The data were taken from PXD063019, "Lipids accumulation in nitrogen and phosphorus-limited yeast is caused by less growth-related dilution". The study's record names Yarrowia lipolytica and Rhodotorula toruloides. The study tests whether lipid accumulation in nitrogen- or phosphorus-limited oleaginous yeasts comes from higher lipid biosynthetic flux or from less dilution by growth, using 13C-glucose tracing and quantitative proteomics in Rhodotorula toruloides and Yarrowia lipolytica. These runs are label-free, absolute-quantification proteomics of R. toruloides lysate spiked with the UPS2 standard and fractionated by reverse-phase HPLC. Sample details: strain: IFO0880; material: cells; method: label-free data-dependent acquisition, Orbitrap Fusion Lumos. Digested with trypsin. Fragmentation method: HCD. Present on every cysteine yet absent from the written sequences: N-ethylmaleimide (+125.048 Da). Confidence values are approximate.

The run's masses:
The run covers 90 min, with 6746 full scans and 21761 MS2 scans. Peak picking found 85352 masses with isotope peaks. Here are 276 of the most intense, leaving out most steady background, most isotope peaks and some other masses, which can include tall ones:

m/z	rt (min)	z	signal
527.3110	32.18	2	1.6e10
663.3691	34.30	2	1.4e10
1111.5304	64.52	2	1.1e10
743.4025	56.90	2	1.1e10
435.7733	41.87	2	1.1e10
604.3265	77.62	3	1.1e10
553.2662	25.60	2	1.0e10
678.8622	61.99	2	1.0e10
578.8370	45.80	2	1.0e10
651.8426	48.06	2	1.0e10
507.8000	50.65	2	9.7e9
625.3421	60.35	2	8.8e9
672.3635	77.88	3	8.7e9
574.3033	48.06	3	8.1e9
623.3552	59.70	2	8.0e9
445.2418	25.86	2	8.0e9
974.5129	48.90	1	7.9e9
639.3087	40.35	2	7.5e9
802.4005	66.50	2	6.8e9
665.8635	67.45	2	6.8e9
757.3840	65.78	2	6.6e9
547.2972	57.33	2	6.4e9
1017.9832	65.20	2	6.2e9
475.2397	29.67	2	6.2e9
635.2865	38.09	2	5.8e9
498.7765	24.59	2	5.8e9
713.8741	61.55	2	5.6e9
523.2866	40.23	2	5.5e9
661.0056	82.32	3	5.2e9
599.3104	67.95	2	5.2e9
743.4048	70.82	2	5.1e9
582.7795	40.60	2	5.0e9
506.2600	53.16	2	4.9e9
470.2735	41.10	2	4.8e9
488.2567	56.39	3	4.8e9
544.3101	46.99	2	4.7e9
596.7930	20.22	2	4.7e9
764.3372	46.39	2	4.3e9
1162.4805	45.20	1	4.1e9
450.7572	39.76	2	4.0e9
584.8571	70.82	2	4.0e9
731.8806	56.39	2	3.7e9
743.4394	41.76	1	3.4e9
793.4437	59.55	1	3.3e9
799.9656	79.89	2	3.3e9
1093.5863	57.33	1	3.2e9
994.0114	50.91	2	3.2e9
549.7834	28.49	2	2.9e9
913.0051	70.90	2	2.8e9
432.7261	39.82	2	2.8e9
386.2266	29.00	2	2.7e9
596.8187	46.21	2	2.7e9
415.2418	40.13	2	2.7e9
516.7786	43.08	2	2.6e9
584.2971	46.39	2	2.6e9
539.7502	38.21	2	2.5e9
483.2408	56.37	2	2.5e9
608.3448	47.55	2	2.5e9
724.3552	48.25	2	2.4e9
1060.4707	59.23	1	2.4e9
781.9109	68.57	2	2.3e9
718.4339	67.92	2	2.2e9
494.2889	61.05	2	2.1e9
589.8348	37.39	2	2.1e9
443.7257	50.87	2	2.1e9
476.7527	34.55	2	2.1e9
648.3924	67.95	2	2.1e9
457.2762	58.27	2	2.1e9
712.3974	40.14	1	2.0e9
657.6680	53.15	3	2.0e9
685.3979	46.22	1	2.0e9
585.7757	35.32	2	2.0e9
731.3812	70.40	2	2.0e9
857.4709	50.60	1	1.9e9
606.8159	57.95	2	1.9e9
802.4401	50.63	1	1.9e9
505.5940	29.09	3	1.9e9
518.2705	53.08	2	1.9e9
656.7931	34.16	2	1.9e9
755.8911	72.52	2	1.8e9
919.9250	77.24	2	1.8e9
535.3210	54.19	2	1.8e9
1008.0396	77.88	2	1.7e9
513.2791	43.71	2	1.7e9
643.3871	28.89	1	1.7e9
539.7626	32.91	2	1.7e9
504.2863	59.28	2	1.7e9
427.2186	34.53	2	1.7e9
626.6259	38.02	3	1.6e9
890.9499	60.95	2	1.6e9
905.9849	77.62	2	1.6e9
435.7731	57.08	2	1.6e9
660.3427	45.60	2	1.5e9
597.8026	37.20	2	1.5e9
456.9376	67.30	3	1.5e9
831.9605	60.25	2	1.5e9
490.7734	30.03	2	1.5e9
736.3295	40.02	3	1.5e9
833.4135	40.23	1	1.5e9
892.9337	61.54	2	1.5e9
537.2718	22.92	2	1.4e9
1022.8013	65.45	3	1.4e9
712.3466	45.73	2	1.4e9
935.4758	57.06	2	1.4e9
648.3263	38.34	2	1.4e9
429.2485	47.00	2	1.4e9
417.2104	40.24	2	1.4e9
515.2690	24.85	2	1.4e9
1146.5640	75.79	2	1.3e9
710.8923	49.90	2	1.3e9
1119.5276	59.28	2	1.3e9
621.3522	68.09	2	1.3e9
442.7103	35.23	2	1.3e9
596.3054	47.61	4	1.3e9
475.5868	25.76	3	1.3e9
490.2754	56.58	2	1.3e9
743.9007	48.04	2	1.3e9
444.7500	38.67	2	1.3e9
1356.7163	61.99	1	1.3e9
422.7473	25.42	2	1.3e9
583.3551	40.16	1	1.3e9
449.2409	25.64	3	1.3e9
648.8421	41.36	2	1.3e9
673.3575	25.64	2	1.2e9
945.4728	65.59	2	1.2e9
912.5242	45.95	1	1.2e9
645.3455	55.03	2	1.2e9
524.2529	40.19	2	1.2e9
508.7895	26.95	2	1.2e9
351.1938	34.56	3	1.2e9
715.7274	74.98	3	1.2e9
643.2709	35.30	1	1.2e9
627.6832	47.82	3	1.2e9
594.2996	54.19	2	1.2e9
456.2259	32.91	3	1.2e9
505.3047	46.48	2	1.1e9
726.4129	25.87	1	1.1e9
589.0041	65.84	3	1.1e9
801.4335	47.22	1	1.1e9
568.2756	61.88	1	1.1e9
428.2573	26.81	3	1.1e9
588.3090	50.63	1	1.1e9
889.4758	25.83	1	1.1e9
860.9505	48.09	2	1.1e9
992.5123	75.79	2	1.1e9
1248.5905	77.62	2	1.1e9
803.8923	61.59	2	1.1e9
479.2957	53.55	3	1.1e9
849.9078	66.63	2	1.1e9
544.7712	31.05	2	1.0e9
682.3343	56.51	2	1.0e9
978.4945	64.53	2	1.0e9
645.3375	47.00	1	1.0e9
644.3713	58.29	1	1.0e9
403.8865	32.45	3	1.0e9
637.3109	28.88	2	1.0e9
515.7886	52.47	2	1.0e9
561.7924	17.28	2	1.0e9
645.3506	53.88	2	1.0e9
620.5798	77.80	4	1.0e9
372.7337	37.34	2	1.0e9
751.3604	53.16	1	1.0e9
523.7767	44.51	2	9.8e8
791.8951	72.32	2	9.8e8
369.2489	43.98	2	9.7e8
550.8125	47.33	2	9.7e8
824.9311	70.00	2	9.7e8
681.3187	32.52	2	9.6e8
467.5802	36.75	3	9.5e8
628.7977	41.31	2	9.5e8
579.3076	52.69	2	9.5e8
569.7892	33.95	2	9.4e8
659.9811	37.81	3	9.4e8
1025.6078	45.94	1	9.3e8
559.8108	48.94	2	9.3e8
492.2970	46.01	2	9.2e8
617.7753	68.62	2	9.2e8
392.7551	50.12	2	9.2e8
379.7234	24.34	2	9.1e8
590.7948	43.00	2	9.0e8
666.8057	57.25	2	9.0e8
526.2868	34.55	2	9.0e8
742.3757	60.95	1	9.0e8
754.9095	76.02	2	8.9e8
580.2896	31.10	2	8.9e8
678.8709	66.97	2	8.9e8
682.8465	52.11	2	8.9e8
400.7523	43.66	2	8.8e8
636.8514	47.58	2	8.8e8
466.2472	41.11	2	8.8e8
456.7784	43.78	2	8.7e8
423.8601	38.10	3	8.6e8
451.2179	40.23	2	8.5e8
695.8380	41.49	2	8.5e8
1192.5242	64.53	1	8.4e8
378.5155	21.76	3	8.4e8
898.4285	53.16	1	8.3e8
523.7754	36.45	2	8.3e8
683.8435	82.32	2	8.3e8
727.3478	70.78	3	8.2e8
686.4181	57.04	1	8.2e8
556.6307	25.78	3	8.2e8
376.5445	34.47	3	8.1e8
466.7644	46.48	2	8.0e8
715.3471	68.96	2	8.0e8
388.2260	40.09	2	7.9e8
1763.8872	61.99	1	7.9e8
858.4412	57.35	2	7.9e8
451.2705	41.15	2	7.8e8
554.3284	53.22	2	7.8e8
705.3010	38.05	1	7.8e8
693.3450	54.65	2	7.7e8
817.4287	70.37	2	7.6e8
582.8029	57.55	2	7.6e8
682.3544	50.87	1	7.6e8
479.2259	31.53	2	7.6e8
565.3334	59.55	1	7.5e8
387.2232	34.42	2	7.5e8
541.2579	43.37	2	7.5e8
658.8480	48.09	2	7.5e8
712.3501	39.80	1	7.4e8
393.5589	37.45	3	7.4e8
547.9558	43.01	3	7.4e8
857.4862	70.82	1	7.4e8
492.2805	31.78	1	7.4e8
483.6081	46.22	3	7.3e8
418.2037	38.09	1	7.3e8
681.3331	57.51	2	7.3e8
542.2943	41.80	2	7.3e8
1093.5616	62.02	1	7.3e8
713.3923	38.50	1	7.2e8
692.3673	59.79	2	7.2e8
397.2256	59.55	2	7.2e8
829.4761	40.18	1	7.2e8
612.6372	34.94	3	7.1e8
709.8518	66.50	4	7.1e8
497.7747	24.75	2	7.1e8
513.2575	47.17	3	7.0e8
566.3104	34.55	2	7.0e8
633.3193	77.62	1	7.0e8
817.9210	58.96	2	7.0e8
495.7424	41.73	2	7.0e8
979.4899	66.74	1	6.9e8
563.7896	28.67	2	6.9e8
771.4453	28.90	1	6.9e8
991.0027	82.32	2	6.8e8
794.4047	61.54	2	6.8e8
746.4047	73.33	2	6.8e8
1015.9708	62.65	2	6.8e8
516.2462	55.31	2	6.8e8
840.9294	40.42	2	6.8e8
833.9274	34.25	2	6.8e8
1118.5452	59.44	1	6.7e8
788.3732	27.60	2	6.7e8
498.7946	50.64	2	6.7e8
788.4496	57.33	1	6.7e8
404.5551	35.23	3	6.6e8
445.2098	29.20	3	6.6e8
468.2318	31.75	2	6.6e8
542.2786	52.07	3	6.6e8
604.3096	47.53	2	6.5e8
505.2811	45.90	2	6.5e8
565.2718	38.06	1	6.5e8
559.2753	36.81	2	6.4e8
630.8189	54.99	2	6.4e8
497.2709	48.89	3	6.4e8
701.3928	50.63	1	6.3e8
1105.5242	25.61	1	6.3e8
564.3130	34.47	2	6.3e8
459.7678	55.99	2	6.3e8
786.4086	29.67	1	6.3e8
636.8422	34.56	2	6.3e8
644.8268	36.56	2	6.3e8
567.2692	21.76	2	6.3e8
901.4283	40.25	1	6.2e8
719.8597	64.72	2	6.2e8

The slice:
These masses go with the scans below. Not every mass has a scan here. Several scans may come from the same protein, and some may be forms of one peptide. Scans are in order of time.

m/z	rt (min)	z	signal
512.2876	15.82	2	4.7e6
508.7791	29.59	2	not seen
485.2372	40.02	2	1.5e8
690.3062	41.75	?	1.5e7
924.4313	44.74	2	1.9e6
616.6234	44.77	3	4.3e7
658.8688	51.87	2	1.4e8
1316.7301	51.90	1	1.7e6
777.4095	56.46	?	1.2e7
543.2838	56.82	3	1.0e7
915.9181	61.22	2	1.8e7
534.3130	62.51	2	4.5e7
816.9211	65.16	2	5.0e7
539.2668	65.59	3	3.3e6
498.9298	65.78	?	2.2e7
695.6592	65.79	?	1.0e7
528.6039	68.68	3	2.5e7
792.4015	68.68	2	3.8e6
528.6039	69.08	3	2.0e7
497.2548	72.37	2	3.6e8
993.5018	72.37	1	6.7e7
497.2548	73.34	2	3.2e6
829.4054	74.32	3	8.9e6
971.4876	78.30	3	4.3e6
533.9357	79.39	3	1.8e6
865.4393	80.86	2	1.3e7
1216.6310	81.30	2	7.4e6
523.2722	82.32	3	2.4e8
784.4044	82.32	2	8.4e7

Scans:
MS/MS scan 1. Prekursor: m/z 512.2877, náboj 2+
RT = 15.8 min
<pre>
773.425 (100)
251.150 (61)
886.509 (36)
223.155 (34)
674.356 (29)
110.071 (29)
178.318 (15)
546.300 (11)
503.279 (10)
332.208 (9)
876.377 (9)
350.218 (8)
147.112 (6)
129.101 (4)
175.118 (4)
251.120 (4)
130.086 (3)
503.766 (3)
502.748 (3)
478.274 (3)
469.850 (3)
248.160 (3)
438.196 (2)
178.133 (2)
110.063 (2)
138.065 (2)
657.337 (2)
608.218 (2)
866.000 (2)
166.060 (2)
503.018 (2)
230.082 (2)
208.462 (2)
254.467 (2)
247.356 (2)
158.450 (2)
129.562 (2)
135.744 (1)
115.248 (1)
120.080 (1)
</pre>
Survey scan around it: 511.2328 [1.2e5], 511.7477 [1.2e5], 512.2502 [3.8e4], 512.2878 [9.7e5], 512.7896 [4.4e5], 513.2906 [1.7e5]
Peaks accounted for: imm H 110.07, y1+ 175.12, a2+ 223.16, b2+ 251.15, b3-H2O+ 332.21, b3+ 350.22, b4+ 478.27, p-H2O++ 503.28, y5+ 546.30, y6+ 674.36, y7+ 773.43, y8+ 886.51
Top candidate: HLVQSGVQR
Reliability: 0.99
Other possibilities: none close

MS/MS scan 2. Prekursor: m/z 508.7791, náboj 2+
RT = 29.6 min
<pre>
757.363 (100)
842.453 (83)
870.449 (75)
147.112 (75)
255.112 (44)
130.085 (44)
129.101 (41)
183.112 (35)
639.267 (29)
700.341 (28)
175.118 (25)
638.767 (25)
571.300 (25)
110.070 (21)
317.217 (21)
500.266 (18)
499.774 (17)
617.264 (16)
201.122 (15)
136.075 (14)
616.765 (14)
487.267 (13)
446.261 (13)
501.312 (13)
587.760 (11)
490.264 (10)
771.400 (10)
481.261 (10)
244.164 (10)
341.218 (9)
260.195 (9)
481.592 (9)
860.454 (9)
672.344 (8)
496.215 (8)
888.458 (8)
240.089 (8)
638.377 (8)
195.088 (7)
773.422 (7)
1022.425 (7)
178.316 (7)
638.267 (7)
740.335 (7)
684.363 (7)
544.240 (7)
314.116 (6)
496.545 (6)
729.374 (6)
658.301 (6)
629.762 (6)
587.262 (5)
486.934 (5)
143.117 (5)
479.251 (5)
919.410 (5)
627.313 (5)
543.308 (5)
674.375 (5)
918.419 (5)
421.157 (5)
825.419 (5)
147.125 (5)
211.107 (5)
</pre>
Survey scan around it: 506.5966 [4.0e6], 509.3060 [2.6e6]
Peaks accounted for: y1-H2O+ 129.10, y1-NH3+ 130.09, y1+ 147.11, y2+ 260.20, y3+ 317.22, y4+ 446.26, p-H2O++ 499.77, p-NH3++ 500.27, internal WVEE 544.24, b4+ 571.30, a5+ 672.34, y6+ 674.38, b5+ 700.34, b6-NH3+ 740.34, b6+ 757.36, y7-H2O+ 842.45, y7+ 860.45, b7+ 870.45
Top candidate: RWVEEGIK
Reliability: 0.95
Other possibilities: none close

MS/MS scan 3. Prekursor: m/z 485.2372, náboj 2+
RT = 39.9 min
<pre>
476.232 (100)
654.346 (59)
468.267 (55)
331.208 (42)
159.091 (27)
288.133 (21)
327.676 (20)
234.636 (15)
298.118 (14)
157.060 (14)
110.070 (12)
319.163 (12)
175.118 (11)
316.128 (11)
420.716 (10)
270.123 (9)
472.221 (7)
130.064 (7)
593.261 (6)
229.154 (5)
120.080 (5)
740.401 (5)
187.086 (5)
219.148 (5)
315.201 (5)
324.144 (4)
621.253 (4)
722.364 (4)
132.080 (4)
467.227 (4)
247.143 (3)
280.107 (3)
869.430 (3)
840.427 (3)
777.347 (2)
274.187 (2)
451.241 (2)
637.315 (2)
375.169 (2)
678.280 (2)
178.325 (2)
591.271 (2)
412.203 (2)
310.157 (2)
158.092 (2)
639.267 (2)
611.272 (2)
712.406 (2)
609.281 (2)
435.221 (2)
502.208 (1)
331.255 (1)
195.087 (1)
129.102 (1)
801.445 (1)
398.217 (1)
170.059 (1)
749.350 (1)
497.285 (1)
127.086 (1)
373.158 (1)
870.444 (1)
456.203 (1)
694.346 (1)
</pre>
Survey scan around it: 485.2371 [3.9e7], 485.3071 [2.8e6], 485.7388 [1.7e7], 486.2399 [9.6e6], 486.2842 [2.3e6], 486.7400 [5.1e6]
Peaks accounted for: imm H 110.07, y1-NH3+ 158.09, imm W 159.09, y1+ 175.12, internal HG 195.09, y4++ 234.64, y2+ 274.19, a2+ 288.13, b2-H2O+ 298.12, b2+ 316.13, y5-NH3++ 319.16, internal WH 324.14, y5++ 327.68, y3+ 331.21, y6-NH3++ 412.20, y6++ 420.72, y4-NH3+ 451.24, y4+ 468.27, p-H2O++ 476.23, b3+ 502.21, a4+ 611.27, b4-H2O+ 621.25, y5-NH3+ 637.32, b4+ 639.27, y5+ 654.35, b5-H2O+ 678.28, b6-H2O+ 777.35, y6+ 840.43
Top candidate: EWWHGVR
Reliability: 0.99
Other possibilities: none close

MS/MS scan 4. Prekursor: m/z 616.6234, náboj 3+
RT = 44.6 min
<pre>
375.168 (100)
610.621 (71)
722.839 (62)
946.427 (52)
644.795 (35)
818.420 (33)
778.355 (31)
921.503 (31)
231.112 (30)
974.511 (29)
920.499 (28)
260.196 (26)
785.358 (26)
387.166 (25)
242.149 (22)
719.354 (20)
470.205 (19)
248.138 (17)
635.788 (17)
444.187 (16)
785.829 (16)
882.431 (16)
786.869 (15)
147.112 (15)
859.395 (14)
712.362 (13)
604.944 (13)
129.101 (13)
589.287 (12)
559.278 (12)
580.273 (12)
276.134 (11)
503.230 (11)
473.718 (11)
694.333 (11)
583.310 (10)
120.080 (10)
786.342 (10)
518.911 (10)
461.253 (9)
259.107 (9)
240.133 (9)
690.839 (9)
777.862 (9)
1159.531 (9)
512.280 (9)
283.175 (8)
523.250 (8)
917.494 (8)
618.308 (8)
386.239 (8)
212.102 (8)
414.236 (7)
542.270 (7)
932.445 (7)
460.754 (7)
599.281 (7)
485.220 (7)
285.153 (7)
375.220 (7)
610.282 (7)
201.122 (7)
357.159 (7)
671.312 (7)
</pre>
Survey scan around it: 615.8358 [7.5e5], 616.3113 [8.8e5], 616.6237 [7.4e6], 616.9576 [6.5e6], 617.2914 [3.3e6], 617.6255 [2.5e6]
Peaks accounted for: imm F 120.08, y1-H2O+ 129.10, y1+ 147.11, a2+ 248.14, b2-NH3+ 259.11, y2+ 260.20, b2+ 276.13, internal QGV 285.15, y3+ 375.22, b3-NH3+ 387.17, b4-NH3+ 444.19, y8++ 473.72, y4+ 512.28, y9++ 523.25, b5-H2O+ 542.27, y10++ 580.27, p-H2O+++ 610.62, y11-H2O++ 635.79, y11++ 644.80, b6-H2O+ 671.31, y13-CH4SO++ 690.84, y12++ 694.33, y6+ 712.36, y13++ 722.84, y14-H2O++ 777.86, y14-NH3++ 778.36, b7-H2O+ 785.36, b14-H2O++ 785.83, b7-NH3+ 786.34, y14++ 786.87, y7+ 859.40, y8-CH4SO+ 882.43, y8+ 946.43, y10+ 1159.53
Top candidate: QFQGVENVSM[Oxidation]EAHDLK
Reliability: 0.99
Other possibilities: none close

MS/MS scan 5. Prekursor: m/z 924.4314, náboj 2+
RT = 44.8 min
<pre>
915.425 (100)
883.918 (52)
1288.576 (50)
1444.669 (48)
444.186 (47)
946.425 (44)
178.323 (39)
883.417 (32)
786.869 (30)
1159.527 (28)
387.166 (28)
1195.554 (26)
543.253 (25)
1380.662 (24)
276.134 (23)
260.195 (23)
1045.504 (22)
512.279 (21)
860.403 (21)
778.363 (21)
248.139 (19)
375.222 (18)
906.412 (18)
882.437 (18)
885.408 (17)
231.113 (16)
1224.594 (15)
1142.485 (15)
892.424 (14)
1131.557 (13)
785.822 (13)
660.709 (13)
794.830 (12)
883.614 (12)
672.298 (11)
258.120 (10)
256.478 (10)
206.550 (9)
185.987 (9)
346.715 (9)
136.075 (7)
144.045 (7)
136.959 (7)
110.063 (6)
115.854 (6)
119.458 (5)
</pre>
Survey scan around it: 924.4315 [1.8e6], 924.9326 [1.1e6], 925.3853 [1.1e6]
Same neutral mass as scan 4, at another charge and at about the same time. Recurring here: that scan's b2+, y2+, y3+, y4+, y8+, y10+ and y14++.
Peaks accounted for: a2+ 248.14, b2-H2O+ 258.12, y2+ 260.20, b2+ 276.13, y3+ 375.22, b3-NH3+ 387.17, b4-NH3+ 444.19, y4+ 512.28, b5-NH3+ 543.25, b6-NH3+ 672.30, y14-NH3++ 778.36, b14-H2O++ 785.82, y14++ 786.87, b14++ 794.83, y15++ 860.40, b8-NH3+ 885.41, p-CH4SO++ 892.42, p-H2O++ 915.43, y8+ 946.43, y9+ 1045.50, y10+ 1159.53, y11+ 1288.58, y13-CH4SO+ 1380.66, y13+ 1444.67
Top candidate: QFQGVENVSM[Oxidation]EAHDLK
Reliability: 0.99
Other possibilities: none close

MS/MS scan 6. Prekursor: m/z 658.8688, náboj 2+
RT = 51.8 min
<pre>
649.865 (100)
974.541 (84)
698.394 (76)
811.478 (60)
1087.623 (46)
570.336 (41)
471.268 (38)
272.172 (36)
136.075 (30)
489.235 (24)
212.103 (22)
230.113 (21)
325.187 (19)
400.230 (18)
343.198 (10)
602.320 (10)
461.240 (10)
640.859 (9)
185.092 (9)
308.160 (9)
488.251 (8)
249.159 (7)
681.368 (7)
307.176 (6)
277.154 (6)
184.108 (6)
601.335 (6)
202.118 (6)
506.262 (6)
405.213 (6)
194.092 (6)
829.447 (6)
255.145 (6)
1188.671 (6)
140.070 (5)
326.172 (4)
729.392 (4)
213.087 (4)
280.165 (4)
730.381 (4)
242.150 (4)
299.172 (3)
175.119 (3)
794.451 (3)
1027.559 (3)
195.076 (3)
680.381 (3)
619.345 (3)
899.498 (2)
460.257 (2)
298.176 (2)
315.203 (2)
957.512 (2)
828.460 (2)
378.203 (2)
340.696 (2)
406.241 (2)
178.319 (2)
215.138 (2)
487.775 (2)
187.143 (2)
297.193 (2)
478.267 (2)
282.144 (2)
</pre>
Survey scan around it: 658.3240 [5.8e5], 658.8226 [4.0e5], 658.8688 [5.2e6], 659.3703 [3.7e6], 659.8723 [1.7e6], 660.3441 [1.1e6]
Peaks accounted for: imm Y 136.08, y1+ 175.12, internal TI-CO 187.14, a2+ 202.12, b2-H2O+ 212.10, b2-NH3+ 213.09, internal TI 215.14, b2+ 230.11, internal LQ 242.15, y2-NH3+ 255.15, y2+ 272.17, y5-NH3++ 277.15, internal QVA 299.17, a3+ 315.20, b3-H2O+ 325.19, b3-NH3+ 326.17, b3+ 343.20, internal TIY 378.20, y3+ 400.23, internal YLQ 405.21, y7++ 406.24, y4+ 471.27, a4+ 478.27, y8++ 487.78, b4-H2O+ 488.25, b4-NH3+ 489.24, b4+ 506.26, y5+ 570.34, b5-H2O+ 601.34, b5-NH3+ 602.32, b5+ 619.35, p-H2O++ 649.87, y6-NH3+ 681.37, y6+ 698.39, b6-H2O+ 729.39, b6-NH3+ 730.38, y7-NH3+ 794.45, y7+ 811.48, b7-H2O+ 828.46, b7-NH3+ 829.45, b8-H2O+ 899.50, y8-NH3+ 957.51, y8+ 974.54, b9-H2O+ 1027.56, y9+ 1087.62, y10+ 1188.67
Top candidate: QTIYLQVAQPR
Reliability: 0.99
Other possibilities: none close

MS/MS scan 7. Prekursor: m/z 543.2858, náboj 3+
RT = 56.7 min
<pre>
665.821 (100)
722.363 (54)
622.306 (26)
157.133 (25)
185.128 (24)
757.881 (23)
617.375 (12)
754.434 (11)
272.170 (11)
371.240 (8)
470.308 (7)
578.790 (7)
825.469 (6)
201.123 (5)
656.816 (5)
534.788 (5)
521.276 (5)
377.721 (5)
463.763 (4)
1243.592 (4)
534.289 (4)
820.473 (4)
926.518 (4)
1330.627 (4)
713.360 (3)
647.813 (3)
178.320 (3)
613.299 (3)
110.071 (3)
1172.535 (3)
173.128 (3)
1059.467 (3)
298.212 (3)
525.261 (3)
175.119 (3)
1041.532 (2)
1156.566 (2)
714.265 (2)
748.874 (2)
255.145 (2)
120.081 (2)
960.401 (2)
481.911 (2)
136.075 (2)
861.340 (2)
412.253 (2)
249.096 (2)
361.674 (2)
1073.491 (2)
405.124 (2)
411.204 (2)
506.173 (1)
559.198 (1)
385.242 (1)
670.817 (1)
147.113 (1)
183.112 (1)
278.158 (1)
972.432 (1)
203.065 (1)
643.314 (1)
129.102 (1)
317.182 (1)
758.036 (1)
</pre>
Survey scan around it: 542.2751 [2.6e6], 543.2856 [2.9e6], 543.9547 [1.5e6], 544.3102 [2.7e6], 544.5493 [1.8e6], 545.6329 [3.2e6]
Peaks accounted for: imm H 110.07, imm F 120.08, a2+ 157.13, internal IS-CO 173.13, y1+ 175.12, internal IS-H2O 183.11, b2+ 185.13, internal IS 201.12, internal SD 203.07, y2-NH3+ 255.15, y2+ 272.17, b3+ 298.21, y3+ 371.24, y6++ 377.72, b4+ 385.24, internal SSDD 405.12, y8++ 463.76, y4+ 470.31, y13+++ 481.91, y9++ 521.28, y10++ 578.79, y11-H2O++ 613.30, y5+ 617.38, y11++ 622.31, y12-H2O++ 656.82, y12++ 665.82, y13-H2O++ 713.36, y13++ 722.36, y14-H2O++ 748.87, y6+ 754.43, y14++ 757.88, y7+ 825.47, y8+ 926.52, y10+ 1156.57, y11+ 1243.59, y12+ 1330.63
Top candidate: LAISSDDTAHFVVPR
Reliability: 0.99
Other possibilities: none close

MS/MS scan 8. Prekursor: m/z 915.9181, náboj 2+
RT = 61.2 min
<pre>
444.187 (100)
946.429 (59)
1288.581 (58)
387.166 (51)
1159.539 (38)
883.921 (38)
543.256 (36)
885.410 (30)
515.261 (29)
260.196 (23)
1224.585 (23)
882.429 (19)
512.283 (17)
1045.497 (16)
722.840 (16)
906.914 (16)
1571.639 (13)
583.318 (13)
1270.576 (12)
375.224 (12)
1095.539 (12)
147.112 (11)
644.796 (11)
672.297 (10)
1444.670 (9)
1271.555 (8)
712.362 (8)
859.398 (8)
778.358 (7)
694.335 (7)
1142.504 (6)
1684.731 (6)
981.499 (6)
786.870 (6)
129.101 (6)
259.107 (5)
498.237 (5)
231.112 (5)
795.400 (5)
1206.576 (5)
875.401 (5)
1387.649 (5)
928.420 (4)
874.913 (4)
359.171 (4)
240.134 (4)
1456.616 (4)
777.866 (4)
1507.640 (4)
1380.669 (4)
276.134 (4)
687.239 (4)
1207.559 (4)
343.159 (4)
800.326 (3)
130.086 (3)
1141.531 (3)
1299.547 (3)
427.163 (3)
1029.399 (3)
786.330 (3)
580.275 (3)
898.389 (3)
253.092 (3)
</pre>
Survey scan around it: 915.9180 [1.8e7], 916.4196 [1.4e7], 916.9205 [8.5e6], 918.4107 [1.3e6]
Relative to scan 5, the neutral mass is about 17.03 Da lighter. The peaks in common include that scan's y3+, y4+, y8+, y9+, y10+, y11+, y13+ and y14++. Shifted by that mass: scan 5's b2+ to 259.11.
Peaks accounted for: y1-H2O+ 129.10, y1-NH3+ 130.09, y1+ 147.11, a2+ 231.11, internal HD 253.09, b2+ 259.11, y2+ 260.20, internal FQ 276.13, internal VEN 343.16, a3+ 359.17, y3+ 375.22, b3+ 387.17, b4-NH3+ 427.16, b4+ 444.19, y4+ 512.28, a5+ 515.26, b5+ 543.26, y10++ 580.28, y5+ 583.32, y11++ 644.80, b6+ 672.30, y12++ 694.34, y6+ 712.36, y13++ 722.84, y14-H2O++ 777.87, y14-NH3++ 778.36, y14++ 786.87, y7-CH4SO+ 795.40, y7+ 859.40, y8-CH4SO+ 882.43, p-CH4SO++ 883.92, b8+ 885.41, p-H2O++ 906.91, y8-H2O+ 928.42, y8+ 946.43, y9-CH4SO+ 981.50, y9+ 1045.50, y10-CH4SO+ 1095.54, y10-H2O+ 1141.53, y10-NH3+ 1142.50, y10+ 1159.54, y11-CH4SO+ 1224.59, y11-H2O+ 1270.58, y11-NH3+ 1271.56, y11+ 1288.58, y13-CH4SO+ 1380.67, y12+ 1387.65, y13+ 1444.67, b13+ 1456.62, b14-CH4SO+ 1507.64, b14+ 1571.64, b15+ 1684.73
Top candidate: [Gln->pyro-Glu]-QFQGVENVSM[Oxidation]EAHDLK
Reliability: 0.99
Other possibilities: none close

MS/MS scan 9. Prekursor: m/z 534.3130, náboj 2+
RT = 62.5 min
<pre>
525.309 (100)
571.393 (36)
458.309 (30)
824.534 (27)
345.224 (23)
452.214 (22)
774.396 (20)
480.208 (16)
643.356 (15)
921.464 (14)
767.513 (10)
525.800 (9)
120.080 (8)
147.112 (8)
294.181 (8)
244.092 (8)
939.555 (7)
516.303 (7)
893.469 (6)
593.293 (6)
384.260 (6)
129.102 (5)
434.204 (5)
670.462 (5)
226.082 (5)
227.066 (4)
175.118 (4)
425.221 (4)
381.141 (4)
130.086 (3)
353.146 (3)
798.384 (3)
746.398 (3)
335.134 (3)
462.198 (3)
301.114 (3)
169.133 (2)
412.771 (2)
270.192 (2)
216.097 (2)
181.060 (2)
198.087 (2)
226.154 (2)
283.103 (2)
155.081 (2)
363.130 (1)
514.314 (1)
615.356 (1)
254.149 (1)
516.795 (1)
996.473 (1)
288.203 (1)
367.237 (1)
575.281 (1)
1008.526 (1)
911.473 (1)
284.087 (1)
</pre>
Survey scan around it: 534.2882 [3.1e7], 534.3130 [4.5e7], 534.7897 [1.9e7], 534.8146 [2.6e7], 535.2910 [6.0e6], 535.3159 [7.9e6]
Peaks accounted for: internal GP 155.08, y1+ 175.12, a2+ 216.10, b2-H2O+ 226.08, b2-NH3+ 227.07, b2+ 244.09, internal GPV 254.15, b3-H2O+ 283.10, b3-NH3+ 284.09, y2+ 288.20, b3+ 301.11, y3+ 345.22, internal GPVL 367.24, b4-NH3+ 381.14, y7++ 384.26, y8++ 412.77, y4+ 458.31, b5-NH3+ 480.21, p-H2O++ 525.31, p-NH3++ 525.80, y5+ 571.39, b6-NH3+ 593.29, y6+ 670.46, y7+ 767.51, y8+ 824.53, y9+ 939.56
Top candidate: QDGPVLLGLR
Reliability: 0.99
Other possibilities: none close
Probably mixed in: RLPFEMFK, charge 2, m/z 534.29; its peaks: y1+ 147.11, b2+ 270.19, y2+ 294.18, y3+ 425.22, b4+ 514.31, b5+ 643.36, b6+ 774.40, y6+ 798.38, y7+ 911.47, b7+ 921.46

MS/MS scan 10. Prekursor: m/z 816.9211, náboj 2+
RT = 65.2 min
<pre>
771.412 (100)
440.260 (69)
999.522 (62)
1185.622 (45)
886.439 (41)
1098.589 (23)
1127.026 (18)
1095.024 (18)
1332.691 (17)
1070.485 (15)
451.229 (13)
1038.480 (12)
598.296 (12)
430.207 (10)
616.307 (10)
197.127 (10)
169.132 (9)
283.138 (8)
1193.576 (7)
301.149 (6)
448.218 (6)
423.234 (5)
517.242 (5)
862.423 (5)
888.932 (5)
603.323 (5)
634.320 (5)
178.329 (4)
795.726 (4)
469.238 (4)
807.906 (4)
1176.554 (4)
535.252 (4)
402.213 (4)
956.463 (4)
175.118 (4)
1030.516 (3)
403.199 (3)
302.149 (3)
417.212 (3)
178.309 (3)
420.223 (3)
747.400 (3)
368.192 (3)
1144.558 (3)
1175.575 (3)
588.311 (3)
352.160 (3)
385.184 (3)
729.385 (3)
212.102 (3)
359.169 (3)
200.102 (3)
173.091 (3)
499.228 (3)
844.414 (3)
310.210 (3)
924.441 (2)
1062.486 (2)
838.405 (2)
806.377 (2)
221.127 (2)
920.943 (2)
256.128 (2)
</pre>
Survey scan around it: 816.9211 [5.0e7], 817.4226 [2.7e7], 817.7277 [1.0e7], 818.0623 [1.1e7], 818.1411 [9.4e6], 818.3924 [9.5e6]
Peaks accounted for: internal AT 173.09, y1+ 175.12, b3+ 200.10, b4-H2O+ 283.14, b4+ 301.15, a5+ 420.22, y4-NH3+ 423.23, b5-H2O+ 430.21, y4+ 440.26, b5+ 448.22, b6-H2O+ 517.24, b6+ 535.25, y5+ 603.32, b7-H2O+ 616.31, b7+ 634.32, b8-H2O+ 729.39, b8+ 747.40, y7+ 771.41, b9-H2O+ 844.41, b9+ 862.42, y8+ 886.44, y9+ 999.52, b11+ 1030.52, y10+ 1098.59, b12-H2O+ 1175.58, y11+ 1185.62, b12+ 1193.58, y12+ 1332.69
Top candidate: AGATFSVIDPAYPPAR
Reliability: 0.99
Other possibilities: none close

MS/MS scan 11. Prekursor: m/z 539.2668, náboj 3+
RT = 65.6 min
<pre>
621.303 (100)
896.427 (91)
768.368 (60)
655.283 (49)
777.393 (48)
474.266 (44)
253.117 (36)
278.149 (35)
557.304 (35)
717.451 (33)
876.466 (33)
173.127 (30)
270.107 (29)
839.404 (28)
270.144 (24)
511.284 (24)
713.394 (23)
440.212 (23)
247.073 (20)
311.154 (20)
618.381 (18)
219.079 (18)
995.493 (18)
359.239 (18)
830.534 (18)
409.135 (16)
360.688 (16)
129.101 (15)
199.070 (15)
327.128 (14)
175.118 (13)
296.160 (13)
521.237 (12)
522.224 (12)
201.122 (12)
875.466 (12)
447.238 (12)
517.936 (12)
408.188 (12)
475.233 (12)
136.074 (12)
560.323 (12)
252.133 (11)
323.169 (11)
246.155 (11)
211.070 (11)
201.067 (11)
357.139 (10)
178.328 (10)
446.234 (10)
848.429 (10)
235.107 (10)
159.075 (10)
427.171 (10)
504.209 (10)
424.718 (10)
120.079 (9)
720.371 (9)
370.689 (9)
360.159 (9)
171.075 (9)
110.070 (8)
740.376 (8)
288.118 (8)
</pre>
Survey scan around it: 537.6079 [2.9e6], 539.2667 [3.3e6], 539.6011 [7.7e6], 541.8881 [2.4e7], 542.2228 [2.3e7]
Peaks accounted for: imm H 110.07, y1+ 175.12, y2+ 246.16, y5++ 311.15, y3+ 359.24, y6++ 360.69, y8++ 424.72, b3+ 427.17, y4+ 474.27, p-CH4SO+++ 517.94, y5-CH4SO+ 557.30, y5+ 621.30, b5+ 655.28, y7-CH4SO+ 713.39, y6+ 720.37, a6+ 740.38, b6+ 768.37, y7+ 777.39, b7+ 839.40, y8+ 848.43, b8+ 896.43, b9+ 995.49
Top candidate: W[Dioxidation]AHLDIAGVM[Oxidation]DLAR
Reliability: 0.90
Other possibilities: none close

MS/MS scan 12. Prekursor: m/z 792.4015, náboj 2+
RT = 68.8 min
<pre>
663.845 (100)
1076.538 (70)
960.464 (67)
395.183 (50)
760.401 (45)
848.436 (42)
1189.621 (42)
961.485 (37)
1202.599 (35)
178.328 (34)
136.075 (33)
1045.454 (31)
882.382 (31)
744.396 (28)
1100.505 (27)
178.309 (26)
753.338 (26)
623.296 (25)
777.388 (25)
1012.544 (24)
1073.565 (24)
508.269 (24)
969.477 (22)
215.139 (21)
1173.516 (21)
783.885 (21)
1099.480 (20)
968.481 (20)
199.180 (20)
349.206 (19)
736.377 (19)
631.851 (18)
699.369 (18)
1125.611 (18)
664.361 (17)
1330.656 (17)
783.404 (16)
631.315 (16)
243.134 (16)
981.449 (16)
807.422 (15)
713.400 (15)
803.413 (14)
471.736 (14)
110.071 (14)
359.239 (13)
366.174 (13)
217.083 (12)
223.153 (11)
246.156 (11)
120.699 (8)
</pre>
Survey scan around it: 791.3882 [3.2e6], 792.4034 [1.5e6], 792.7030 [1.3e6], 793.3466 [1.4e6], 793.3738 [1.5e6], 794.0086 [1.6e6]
Relative to scan 11, the neutral mass is about 31.99 Da lighter. Shared peaks include that scan's y2+, y3+, y7+ and y8+. Moved by the same mass: scan 11's b3+ to 395.18, b5+ to 623.30, b6+ to 736.38, b7+ to 807.42.
Peaks accounted for: imm H 110.07, y2+ 246.16, y3+ 359.24, internal HLD 366.17, b3+ 395.18, b4+ 508.27, b5+ 623.30, y12-CH4SO++ 631.85, y12++ 663.85, y13++ 699.37, b6+ 736.38, p-CH4SO++ 760.40, y7+ 777.39, p-H2O++ 783.40, p-NH3++ 783.89, b7+ 807.42, y8+ 848.44, y10-CH4SO+ 1012.54, y10+ 1076.54, y11+ 1189.62
Top candidate: WAHLDIAGVM[Oxidation]DLAR
Reliability: 0.99
Other possibilities: none close

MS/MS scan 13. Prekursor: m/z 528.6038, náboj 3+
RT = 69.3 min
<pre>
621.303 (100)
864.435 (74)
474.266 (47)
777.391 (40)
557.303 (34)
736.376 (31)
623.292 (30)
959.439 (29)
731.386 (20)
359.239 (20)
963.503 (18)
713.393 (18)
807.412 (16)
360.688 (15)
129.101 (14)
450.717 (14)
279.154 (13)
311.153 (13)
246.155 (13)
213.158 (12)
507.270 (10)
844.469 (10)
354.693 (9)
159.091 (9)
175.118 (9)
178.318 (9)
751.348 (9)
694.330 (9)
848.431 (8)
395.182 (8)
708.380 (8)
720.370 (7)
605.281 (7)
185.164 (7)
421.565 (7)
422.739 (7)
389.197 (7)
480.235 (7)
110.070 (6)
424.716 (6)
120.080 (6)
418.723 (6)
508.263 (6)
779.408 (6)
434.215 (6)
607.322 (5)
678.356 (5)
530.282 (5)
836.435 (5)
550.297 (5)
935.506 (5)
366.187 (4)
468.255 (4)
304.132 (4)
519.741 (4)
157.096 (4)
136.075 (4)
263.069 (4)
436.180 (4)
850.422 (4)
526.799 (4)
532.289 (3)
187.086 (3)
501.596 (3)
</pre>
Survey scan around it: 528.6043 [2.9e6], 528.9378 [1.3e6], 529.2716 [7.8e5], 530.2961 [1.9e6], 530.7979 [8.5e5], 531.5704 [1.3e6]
Same neutral mass as scan 12, at another charge. The peaks in common include scan 12's b4+, b5+, b6+, b7+, y2+, y3+, y7+ and y8+.
Peaks accounted for: imm H 110.07, internal GV-CO 129.10, internal GV 157.10, imm W 159.09, y1+ 175.12, y2+ 246.16, internal M[Oxidation]D 263.07, y5-CH4SO++ 279.15, internal GVM[Oxidation] 304.13, y5++ 311.15, y3+ 359.24, y6++ 360.69, y7++ 389.20, b3+ 395.18, y8++ 424.72, y4+ 474.27, p-CH4SO+++ 507.27, b4+ 508.26, y5-CH4SO+ 557.30, b5-H2O+ 605.28, y5+ 621.30, b5+ 623.29, a6+ 708.38, y7-CH4SO+ 713.39, y6+ 720.37, b6+ 736.38, y7+ 777.39, b7+ 807.41, a8+ 836.44, y8+ 848.43, b8+ 864.44, a9+ 935.51, b9+ 963.50
Top candidate: WAHLDIAGVM[Oxidation]DLAR
Reliability: 0.99
Other possibilities: none close

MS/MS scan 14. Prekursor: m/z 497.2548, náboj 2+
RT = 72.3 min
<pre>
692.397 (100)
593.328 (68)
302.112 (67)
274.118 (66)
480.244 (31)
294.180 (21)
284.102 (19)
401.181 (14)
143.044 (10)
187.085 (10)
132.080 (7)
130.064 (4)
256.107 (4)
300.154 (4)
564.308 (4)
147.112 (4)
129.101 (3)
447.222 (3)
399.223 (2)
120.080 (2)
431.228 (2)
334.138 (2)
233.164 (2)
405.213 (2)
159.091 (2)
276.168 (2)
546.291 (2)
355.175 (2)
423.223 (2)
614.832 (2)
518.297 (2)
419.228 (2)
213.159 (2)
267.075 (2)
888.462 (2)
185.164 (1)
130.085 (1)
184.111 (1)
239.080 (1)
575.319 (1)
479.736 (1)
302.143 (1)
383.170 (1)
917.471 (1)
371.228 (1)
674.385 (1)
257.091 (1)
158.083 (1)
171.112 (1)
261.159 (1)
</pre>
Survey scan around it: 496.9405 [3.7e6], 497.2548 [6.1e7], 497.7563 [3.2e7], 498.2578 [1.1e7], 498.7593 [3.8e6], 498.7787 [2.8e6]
Peaks accounted for: imm F 120.08, y1-H2O+ 129.10, y1-NH3+ 130.09, y1+ 147.11, imm W 159.09, internal LG 171.11, internal VL-CO 185.16, internal VL 213.16, a2+ 274.12, y2-H2O+ 276.17, b2-H2O+ 284.10, y2+ 294.18, internal LGE 300.15, b2+ 302.11, internal GEF 334.14, b3-H2O+ 383.17, internal VLGE 399.22, b3+ 401.18, y3-H2O+ 405.21, y3+ 423.22, y7-NH3++ 431.23, internal LGEF 447.22, y4+ 480.24, y5-H2O+ 575.32, y5+ 593.33, y6-H2O+ 674.39, y6+ 692.40
Top candidate: DWVLGEFK
Reliability: 0.99
Other possibilities: none close

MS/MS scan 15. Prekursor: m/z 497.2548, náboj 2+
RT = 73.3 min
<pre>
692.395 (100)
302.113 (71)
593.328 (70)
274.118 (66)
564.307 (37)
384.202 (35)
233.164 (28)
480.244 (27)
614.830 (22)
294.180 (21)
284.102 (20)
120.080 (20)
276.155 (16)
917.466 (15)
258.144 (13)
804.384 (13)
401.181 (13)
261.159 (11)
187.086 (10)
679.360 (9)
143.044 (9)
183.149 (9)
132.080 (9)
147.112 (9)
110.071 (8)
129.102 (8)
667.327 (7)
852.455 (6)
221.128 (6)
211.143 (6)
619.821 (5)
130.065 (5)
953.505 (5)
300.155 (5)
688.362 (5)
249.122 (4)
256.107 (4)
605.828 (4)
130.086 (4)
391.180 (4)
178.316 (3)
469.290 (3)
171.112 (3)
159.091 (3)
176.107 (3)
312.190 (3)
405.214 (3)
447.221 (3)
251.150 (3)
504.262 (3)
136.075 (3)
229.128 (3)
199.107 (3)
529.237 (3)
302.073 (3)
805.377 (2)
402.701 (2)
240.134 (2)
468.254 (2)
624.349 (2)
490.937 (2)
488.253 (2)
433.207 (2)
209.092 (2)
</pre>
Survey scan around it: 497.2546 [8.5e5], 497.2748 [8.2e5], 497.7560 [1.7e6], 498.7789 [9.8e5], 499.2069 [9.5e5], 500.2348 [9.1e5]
The same precursor as scan 14. Recurring here: scan 14's b2+, b3+, y1+, y2+, y4+, y5+ and y6+.
Peaks accounted for: imm F 120.08, y1-H2O+ 129.10, y1-NH3+ 130.09, y1+ 147.11, imm W 159.09, internal LG 171.11, a2+ 274.12, b2-H2O+ 284.10, y2+ 294.18, internal LGE 300.16, b2+ 302.11, b3+ 401.18, y3-H2O+ 405.21, internal LGEF 447.22, y4+ 480.24, p-H2O++ 488.25, y5+ 593.33, y6+ 692.40
Top candidate: DWVLGEFK
Reliability: 0.99
Other possibilities: none close
Probably mixed in: IFTPILHYIDEK, charge 3, m/z 496.94; its peaks: b2+ 261.16, y2+ 276.16, y3+ 391.18, y4+ 504.26, y5+ 667.33, y6+ 804.38, y7+ 917.47

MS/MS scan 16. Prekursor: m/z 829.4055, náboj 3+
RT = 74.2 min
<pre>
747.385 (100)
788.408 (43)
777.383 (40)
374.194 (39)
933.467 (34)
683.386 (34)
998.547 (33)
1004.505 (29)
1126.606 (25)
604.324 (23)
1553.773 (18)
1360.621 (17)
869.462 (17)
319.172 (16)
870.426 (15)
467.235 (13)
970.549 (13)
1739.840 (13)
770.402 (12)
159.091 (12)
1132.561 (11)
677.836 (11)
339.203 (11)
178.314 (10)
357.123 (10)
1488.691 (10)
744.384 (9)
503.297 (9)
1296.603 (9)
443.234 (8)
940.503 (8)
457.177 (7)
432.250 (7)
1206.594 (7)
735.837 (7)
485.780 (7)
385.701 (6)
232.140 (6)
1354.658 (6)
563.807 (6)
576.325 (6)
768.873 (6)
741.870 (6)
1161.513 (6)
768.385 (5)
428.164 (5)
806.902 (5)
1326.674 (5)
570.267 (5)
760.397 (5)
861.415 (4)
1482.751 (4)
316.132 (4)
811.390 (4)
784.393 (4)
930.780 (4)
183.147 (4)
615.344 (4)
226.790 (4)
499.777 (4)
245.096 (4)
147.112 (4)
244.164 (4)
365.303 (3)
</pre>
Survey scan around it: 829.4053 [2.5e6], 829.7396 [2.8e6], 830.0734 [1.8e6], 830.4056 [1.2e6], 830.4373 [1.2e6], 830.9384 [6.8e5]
Peaks accounted for: imm W 159.09, y2+ 232.14, internal PM[Oxidation] 245.10, internal PM[Oxidation]A 316.13, y3+ 319.17, internal PIQ 339.20, internal QC 357.12, y7++ 374.19, b8-H2O++ 385.70, internal CQA 428.16, b9++ 443.23, y8++ 467.24, b10++ 499.78, y5+ 503.30, b11++ 563.81, a6+ 576.33, b6+ 604.32, b12++ 677.84, y7-CH4SO+ 683.39, y12-H2O++ 735.84, b13++ 741.87, y7+ 747.39, b14-H2O++ 768.39, b14-NH3++ 768.87, b8-H2O+ 770.40, b14++ 777.38, b8+ 788.41, b15-H2O++ 861.42, y8-CH4SO+ 869.46, b15++ 870.43, y8+ 933.47, y9-CH4SO+ 940.50, a10+ 970.55, b10+ 998.55, y9+ 1004.51, b11+ 1126.61, y10+ 1132.56, a12+ 1326.67, b12+ 1354.66, y11+ 1360.62, y12+ 1488.69, b14+ 1553.77, b15+ 1739.84
Top candidate: RAGFTAPSPIQCQAWPM[Oxidation]ALSGR
Reliability: 0.99
Other possibilities: none close

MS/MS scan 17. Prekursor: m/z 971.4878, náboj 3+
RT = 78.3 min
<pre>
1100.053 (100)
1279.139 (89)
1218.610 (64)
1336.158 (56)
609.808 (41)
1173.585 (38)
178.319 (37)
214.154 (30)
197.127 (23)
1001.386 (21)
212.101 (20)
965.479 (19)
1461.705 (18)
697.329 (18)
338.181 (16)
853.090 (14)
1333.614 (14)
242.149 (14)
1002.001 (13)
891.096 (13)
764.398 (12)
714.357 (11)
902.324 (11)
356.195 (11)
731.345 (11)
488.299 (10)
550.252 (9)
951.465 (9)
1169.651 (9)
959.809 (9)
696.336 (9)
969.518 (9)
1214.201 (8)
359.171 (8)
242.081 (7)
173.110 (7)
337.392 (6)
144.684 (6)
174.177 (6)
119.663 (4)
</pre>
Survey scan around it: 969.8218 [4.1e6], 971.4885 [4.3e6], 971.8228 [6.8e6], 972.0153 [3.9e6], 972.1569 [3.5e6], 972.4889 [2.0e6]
Peaks accounted for: internal PV 197.13, internal NP 212.10, a2+ 214.15, b2+ 242.15, b3-H2O+ 338.18, b3+ 356.20, internal PNF 359.17, y4+ 488.30, b5-NH3+ 550.25, y10++ 609.81, b6-H2O+ 696.34, b6-NH3+ 697.33, b6+ 714.36, y13++ 731.35, y6+ 764.40, y23+++ 853.09, y17++ 951.47, p-H2O+++ 965.48, y18++ 1002.00, y20++ 1100.05, y21++ 1173.59, y10+ 1218.61, y23++ 1279.14, y11+ 1333.61, y24++ 1336.16, y13+ 1461.71
Top candidate: QINPNFPVTQAIQGADPEEVFEANRK
Reliability: 0.90
Other possibilities: none close

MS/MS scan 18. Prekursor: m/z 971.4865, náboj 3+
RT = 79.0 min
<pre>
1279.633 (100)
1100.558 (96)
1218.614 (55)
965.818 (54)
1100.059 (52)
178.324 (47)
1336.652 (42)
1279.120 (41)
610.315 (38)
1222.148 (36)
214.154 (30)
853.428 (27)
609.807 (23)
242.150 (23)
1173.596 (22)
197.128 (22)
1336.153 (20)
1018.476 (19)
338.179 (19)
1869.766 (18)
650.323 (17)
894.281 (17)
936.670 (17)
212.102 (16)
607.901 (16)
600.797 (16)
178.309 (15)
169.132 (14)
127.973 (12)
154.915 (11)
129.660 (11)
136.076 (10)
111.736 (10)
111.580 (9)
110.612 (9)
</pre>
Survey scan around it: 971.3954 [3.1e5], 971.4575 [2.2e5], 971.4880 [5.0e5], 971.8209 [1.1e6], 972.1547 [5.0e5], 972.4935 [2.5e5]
The same precursor as scan 17. Shared peaks include scan 17's b2+, y10+, y10++, y20++, y21++, y23++ and y24++.
Peaks accounted for: a2+ 214.15, b2+ 242.15, b3-H2O+ 338.18, y10-H2O++ 600.80, y10++ 609.81, p-NH3+++ 965.82, y20++ 1100.06, y20++ isotope 1100.56, y21++ 1173.60, y10+ 1218.61, y23++ 1279.12, y24++ 1336.15, y24++ isotope 1336.65
Top candidate: QINPNFPVTQAIQGADPEEVFEANRK
Reliability: 0.60
Other possibilities: none close

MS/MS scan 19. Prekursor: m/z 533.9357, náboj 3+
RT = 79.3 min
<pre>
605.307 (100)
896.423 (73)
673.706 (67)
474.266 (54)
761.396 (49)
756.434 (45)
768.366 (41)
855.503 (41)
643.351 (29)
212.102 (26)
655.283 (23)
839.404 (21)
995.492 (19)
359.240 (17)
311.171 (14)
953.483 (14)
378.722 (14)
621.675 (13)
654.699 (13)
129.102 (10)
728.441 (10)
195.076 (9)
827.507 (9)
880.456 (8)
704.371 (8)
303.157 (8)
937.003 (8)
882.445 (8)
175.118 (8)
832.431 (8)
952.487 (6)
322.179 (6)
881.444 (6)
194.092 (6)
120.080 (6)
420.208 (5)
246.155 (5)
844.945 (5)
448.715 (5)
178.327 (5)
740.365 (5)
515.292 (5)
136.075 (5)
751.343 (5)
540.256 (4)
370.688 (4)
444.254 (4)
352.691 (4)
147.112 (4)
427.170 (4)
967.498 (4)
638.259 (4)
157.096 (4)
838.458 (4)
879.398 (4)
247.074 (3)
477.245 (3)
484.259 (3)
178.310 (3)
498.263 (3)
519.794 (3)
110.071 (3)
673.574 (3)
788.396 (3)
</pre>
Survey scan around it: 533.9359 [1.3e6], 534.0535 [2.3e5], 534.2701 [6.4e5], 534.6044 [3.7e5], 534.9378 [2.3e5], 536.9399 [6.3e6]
Against scan 11, the neutral mass is about 15.99 Da lighter. Shared peaks include scan 11's b6+, b7+, b8+, b9+, y1+, y2+, y3+ and y4+. Moved by the same mass, divided by the ion's charge: that scan's y5+ to 605.31, y5++ to 303.16, y6+ to 704.37, y6++ to 352.69, y7+ to 761.40.
Peaks accounted for: imm H 110.07, internal GV-CO 129.10, internal GV 157.10, y1+ 175.12, y2+ 246.16, internal MD 247.07, y5++ 303.16, y6++ 352.69, y3+ 359.24, b7++ 420.21, b3+ 427.17, b8++ 448.72, y4+ 474.27, b4+ 540.26, y5+ 605.31, b5+ 655.28, y6+ 704.37, y7+ 761.40, b6+ 768.37, y8+ 832.43, b7+ 839.40, b8+ 896.42, a9+ 967.50, b9+ 995.49
Top candidate: W[Dioxidation]AHLDIAGVMDLAR
Reliability: 0.85
Other possibilities: none close

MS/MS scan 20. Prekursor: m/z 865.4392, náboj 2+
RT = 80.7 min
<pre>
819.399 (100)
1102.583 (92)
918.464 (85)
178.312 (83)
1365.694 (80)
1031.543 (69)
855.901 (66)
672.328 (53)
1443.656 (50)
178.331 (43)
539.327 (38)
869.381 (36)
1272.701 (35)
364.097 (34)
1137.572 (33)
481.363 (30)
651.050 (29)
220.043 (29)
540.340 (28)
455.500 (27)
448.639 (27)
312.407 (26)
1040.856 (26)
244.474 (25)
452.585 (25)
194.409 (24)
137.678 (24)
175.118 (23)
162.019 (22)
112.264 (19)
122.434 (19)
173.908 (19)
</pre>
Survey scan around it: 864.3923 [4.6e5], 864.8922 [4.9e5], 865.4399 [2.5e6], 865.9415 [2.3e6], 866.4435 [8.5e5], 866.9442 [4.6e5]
Peaks accounted for: y1+ 175.12, y6+ 672.33, y7+ 819.40, y8+ 918.46, y9+ 1031.54, y10+ 1102.58
Top candidate: DAAAEGIALVFPDTSPR
Reliability: 0.90
Other possibilities: none close

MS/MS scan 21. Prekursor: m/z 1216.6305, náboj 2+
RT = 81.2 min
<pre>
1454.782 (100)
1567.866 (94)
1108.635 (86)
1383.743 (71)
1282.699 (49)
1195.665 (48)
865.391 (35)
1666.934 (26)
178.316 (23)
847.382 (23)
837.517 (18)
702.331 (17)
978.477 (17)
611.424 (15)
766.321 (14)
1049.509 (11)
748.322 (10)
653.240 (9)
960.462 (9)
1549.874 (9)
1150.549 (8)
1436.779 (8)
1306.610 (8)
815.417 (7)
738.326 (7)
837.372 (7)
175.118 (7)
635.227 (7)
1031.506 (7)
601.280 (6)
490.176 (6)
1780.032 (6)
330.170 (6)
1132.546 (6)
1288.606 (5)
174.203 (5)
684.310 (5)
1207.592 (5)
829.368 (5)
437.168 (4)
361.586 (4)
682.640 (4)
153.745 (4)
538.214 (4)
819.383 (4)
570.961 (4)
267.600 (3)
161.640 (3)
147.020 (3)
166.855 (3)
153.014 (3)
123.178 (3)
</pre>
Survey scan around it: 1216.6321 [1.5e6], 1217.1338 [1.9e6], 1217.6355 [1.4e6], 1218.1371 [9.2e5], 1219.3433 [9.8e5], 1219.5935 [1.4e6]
Peaks accounted for: y1+ 175.12, b4+ 437.17, b5+ 538.21, y5+ 611.42, b6-H2O+ 635.23, b6+ 653.24, a7+ 738.33, b7+ 766.32, y7+ 837.52, b8-H2O+ 847.38, b8+ 865.39, b9-H2O+ 960.46, b9+ 978.48, b10-H2O+ 1031.51, b10+ 1049.51, y10+ 1108.64, b11-H2O+ 1132.55, y11+ 1195.67, y12+ 1282.70, b13-H2O+ 1306.61, y13+ 1383.74, y14-H2O+ 1436.78, y14+ 1454.78, y15+ 1567.87, y16+ 1666.93, y17+ 1780.03
Top candidate: YTGDTDLVIATSSPSSPEPLLLR
Reliability: 0.50
Other possibilities: YTGDTDIVIATSSPSSPEPLLLR (prob. 0.50)
Mass alone cannot separate the I and L versions.

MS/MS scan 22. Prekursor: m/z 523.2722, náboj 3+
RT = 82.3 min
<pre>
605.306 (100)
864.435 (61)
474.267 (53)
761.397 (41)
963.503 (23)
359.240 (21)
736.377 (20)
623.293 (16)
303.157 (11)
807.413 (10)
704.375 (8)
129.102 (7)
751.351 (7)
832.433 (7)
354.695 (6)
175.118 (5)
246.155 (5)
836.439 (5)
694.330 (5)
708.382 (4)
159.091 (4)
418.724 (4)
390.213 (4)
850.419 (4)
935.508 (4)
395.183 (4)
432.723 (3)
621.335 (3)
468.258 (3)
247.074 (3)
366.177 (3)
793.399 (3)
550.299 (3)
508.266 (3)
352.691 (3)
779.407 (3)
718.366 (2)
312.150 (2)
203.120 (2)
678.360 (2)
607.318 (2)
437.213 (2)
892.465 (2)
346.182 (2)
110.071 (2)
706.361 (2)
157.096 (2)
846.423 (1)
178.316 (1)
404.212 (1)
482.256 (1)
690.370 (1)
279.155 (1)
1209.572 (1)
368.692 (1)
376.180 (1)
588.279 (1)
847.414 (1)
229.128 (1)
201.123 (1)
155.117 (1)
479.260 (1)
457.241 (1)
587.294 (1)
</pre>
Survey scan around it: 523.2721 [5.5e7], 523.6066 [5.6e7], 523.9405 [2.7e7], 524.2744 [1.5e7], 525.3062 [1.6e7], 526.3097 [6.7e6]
Relative to scan 12, this peptide measures about 15.99 Da lighter. Shared peaks include that scan's b3+, b4+, b5+, b6+, b7+, y2+ and y3+. Moved by the same mass: scan 12's y7+ to 761.40, y8+ to 832.43.
Peaks accounted for: imm H 110.07, internal GV-CO 129.10, internal GV 157.10, imm W 159.09, y1+ 175.12, y2-NH3+ 229.13, y2+ 246.16, internal MD 247.07, y5++ 303.16, b5++ 312.15, y6++ 352.69, y3+ 359.24, internal HLD 366.18, b6++ 368.69, b3+ 395.18, b7++ 404.21, b8++ 432.72, internal AHLD 437.21, y4-NH3+ 457.24, y4+ 474.27, internal HLDI 479.26, b9++ 482.26, b4+ 508.27, y5-H2O+ 587.29, y5-NH3+ 588.28, y5+ 605.31, b5+ 623.29, y6+ 704.38, a6+ 708.38, b6-H2O+ 718.37, b6+ 736.38, y7+ 761.40, b7+ 807.41, y8+ 832.43, a8+ 836.44, b8-H2O+ 846.42, b8+ 864.44, a9+ 935.51, b9+ 963.50, b11+ 1209.57
Top candidate: WAHLDIAGVMDLAR
Reliability: 0.98
Other possibilities: none close

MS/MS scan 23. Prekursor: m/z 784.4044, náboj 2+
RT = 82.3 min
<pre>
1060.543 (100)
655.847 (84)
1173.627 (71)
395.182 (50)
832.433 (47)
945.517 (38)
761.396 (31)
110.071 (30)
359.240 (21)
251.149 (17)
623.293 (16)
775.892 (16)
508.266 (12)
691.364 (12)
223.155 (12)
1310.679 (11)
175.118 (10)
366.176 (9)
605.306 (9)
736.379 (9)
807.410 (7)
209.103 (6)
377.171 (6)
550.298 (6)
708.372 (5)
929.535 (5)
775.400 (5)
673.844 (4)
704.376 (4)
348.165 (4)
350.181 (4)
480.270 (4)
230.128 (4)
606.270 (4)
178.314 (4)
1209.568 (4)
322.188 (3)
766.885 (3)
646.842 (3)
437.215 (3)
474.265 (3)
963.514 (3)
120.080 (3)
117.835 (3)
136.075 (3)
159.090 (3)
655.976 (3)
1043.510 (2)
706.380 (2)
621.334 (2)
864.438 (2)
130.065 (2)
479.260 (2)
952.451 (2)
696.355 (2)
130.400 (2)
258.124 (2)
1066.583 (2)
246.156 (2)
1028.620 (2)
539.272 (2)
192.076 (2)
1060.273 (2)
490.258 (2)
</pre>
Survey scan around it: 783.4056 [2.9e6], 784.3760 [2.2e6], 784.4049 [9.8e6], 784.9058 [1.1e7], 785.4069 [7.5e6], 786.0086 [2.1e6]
Same neutral mass as scan 22, at another charge and at about the same time. Shared peaks include that scan's y1+, y2+, y3+, y4+, y5+, y6+, y7+ and y8+.
Peaks accounted for: imm H 110.07, imm W 159.09, y1+ 175.12, internal AH 209.10, internal HL-CO 223.16, a2+ 230.13, y2+ 246.16, internal HL 251.15, b2+ 258.12, internal AHL 322.19, y3+ 359.24, internal HLD 366.18, b3-H2O+ 377.17, b3+ 395.18, internal AHLD 437.22, y4+ 474.27, internal HLDI 479.26, a4+ 480.27, b4-H2O+ 490.26, b4+ 508.27, y5+ 605.31, b5+ 623.29, y12-H2O++ 646.84, y12++ 655.85, y13++ 691.36, y6+ 704.38, b6+ 736.38, y7+ 761.40, p-H2O++ 775.40, p-NH3++ 775.89, b7+ 807.41, y8+ 832.43, b8+ 864.44, y9+ 945.52, y10-NH3+ 1043.51, y10+ 1060.54, y11+ 1173.63, b11+ 1209.57, y12+ 1310.68
Top candidate: WAHLDIAGVMDLAR
Reliability: 0.99
Other possibilities: none close

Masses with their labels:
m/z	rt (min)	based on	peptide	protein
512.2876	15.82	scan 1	HLVQSGVQR	Alpha-aminoadipate reductase (A0A0K3CL97)
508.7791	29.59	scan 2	RWVEEGIK	ubiquitinyl hydrolase 1 (A0A0K3CHG9)
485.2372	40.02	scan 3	EWWHGVR	Alpha-aminoadipate reductase (A0A0K3CL97)
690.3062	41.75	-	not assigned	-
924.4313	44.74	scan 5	QFQGVENVSM[Oxidation]EAHDLK	Cytosol aminopeptidase family, catalytic domain-domain containing protein (A0A2T0AFA6)
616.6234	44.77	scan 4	QFQGVENVSM[Oxidation]EAHDLK	Cytosol aminopeptidase family, catalytic domain-domain containing protein (A0A2T0AFA6)
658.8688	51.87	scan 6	QTIYLQVAQPR	Alpha-aminoadipate reductase (A0A0K3CL97)
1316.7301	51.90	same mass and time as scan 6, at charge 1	QTIYLQVAQPR	Alpha-aminoadipate reductase (A0A0K3CL97)
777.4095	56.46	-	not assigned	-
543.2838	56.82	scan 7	LAISSDDTAHFVVPR	ubiquitinyl hydrolase 1 (A0A0K3CHG9)
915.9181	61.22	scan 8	[Gln->pyro-Glu]-QFQGVENVSM[Oxidation]EAHDLK	Cytosol aminopeptidase family, catalytic domain-domain containing protein (A0A2T0AFA6)
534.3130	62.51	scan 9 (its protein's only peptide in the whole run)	QDGPVLLGLR	FGENESH: predicted gene_6.212 protein (A0A0K3CCF9) (rests on one peptide)
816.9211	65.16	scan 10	AGATFSVIDPAYPPAR	Alpha-aminoadipate reductase (A0A0K3CL97)
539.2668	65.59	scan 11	W[Dioxidation]AHLDIAGVM[Oxidation]DLAR	Cytosol aminopeptidase family, catalytic domain-domain containing protein (A0A2T0AFA6)
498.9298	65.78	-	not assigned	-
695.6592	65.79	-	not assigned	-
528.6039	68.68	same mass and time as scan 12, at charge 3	WAHLDIAGVM[Oxidation]DLAR	Cytosol aminopeptidase family, catalytic domain-domain containing protein (A0A2T0AFA6)
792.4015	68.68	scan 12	WAHLDIAGVM[Oxidation]DLAR	Cytosol aminopeptidase family, catalytic domain-domain containing protein (A0A2T0AFA6)
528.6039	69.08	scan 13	WAHLDIAGVM[Oxidation]DLAR	Cytosol aminopeptidase family, catalytic domain-domain containing protein (A0A2T0AFA6)
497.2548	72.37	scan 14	DWVLGEFK	RNA helicase (A0A2S9ZY25)
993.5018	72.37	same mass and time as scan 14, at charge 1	DWVLGEFK	RNA helicase (A0A2S9ZY25)
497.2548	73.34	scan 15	DWVLGEFK	RNA helicase (A0A2S9ZY25)
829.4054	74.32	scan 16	RAGFTAPSPIQCQAWPM[Oxidation]ALSGR	RNA helicase (A0A2S9ZY25)
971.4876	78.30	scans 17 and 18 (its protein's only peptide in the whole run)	QINPNFPVTQAIQGADPEEVFEANRK	Mediator of RNA polymerase II transcription subunit 31 (A0A2T0AIC5) (rests on one peptide)
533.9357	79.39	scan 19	W[Dioxidation]AHLDIAGVMDLAR	Cytosol aminopeptidase family, catalytic domain-domain containing protein (A0A2T0AFA6)
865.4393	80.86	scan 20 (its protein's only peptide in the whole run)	DAAAEGIALVFPDTSPR	S-formylglutathione hydrolase (A0A0K3CIW3) (rests on one peptide)
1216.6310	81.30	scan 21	YTGDTDLVIATSSPSSPEPLLLR (I or L uncertain)	Alpha-aminoadipate reductase (A0A0K3CL97)
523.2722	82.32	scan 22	WAHLDIAGVMDLAR	Cytosol aminopeptidase family, catalytic domain-domain containing protein (A0A2T0AFA6)
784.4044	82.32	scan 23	WAHLDIAGVMDLAR	Cytosol aminopeptidase family, catalytic domain-domain containing protein (A0A2T0AFA6)

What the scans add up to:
- Scans 1, 3, 6, 10 and 21: 5 peptides of Alpha-aminoadipate reductase (FGENESH: predicted gene_10.165, A0A0K3CL97). These scans cover residues 125-147, 390-398, 422-448 and 776-782 of its 1504 residues.
- Scans 2 and 7: 2 peptides of ubiquitinyl hydrolase 1 (FGENESH: predicted gene_7.201, A0A0K3CHG9). These scans cover residues 590-597 and 920-934 of its 1279 residues.
- Scans 4, 5, 8, 11, 12, 13, 19, 22 and 23: 2 peptides of Cytosol aminopeptidase family, catalytic domain-domain containing protein (AAT19DRAFT_12096, A0A2T0AFA6). These scans cover residues 218-233 and 485-498 of its 526 residues.
- Scans 14, 15 and 16: 2 peptides of RNA helicase (AAT19DRAFT_10822, A0A2S9ZY25). These scans cover residues 144-165 and 413-420 of its 554 residues.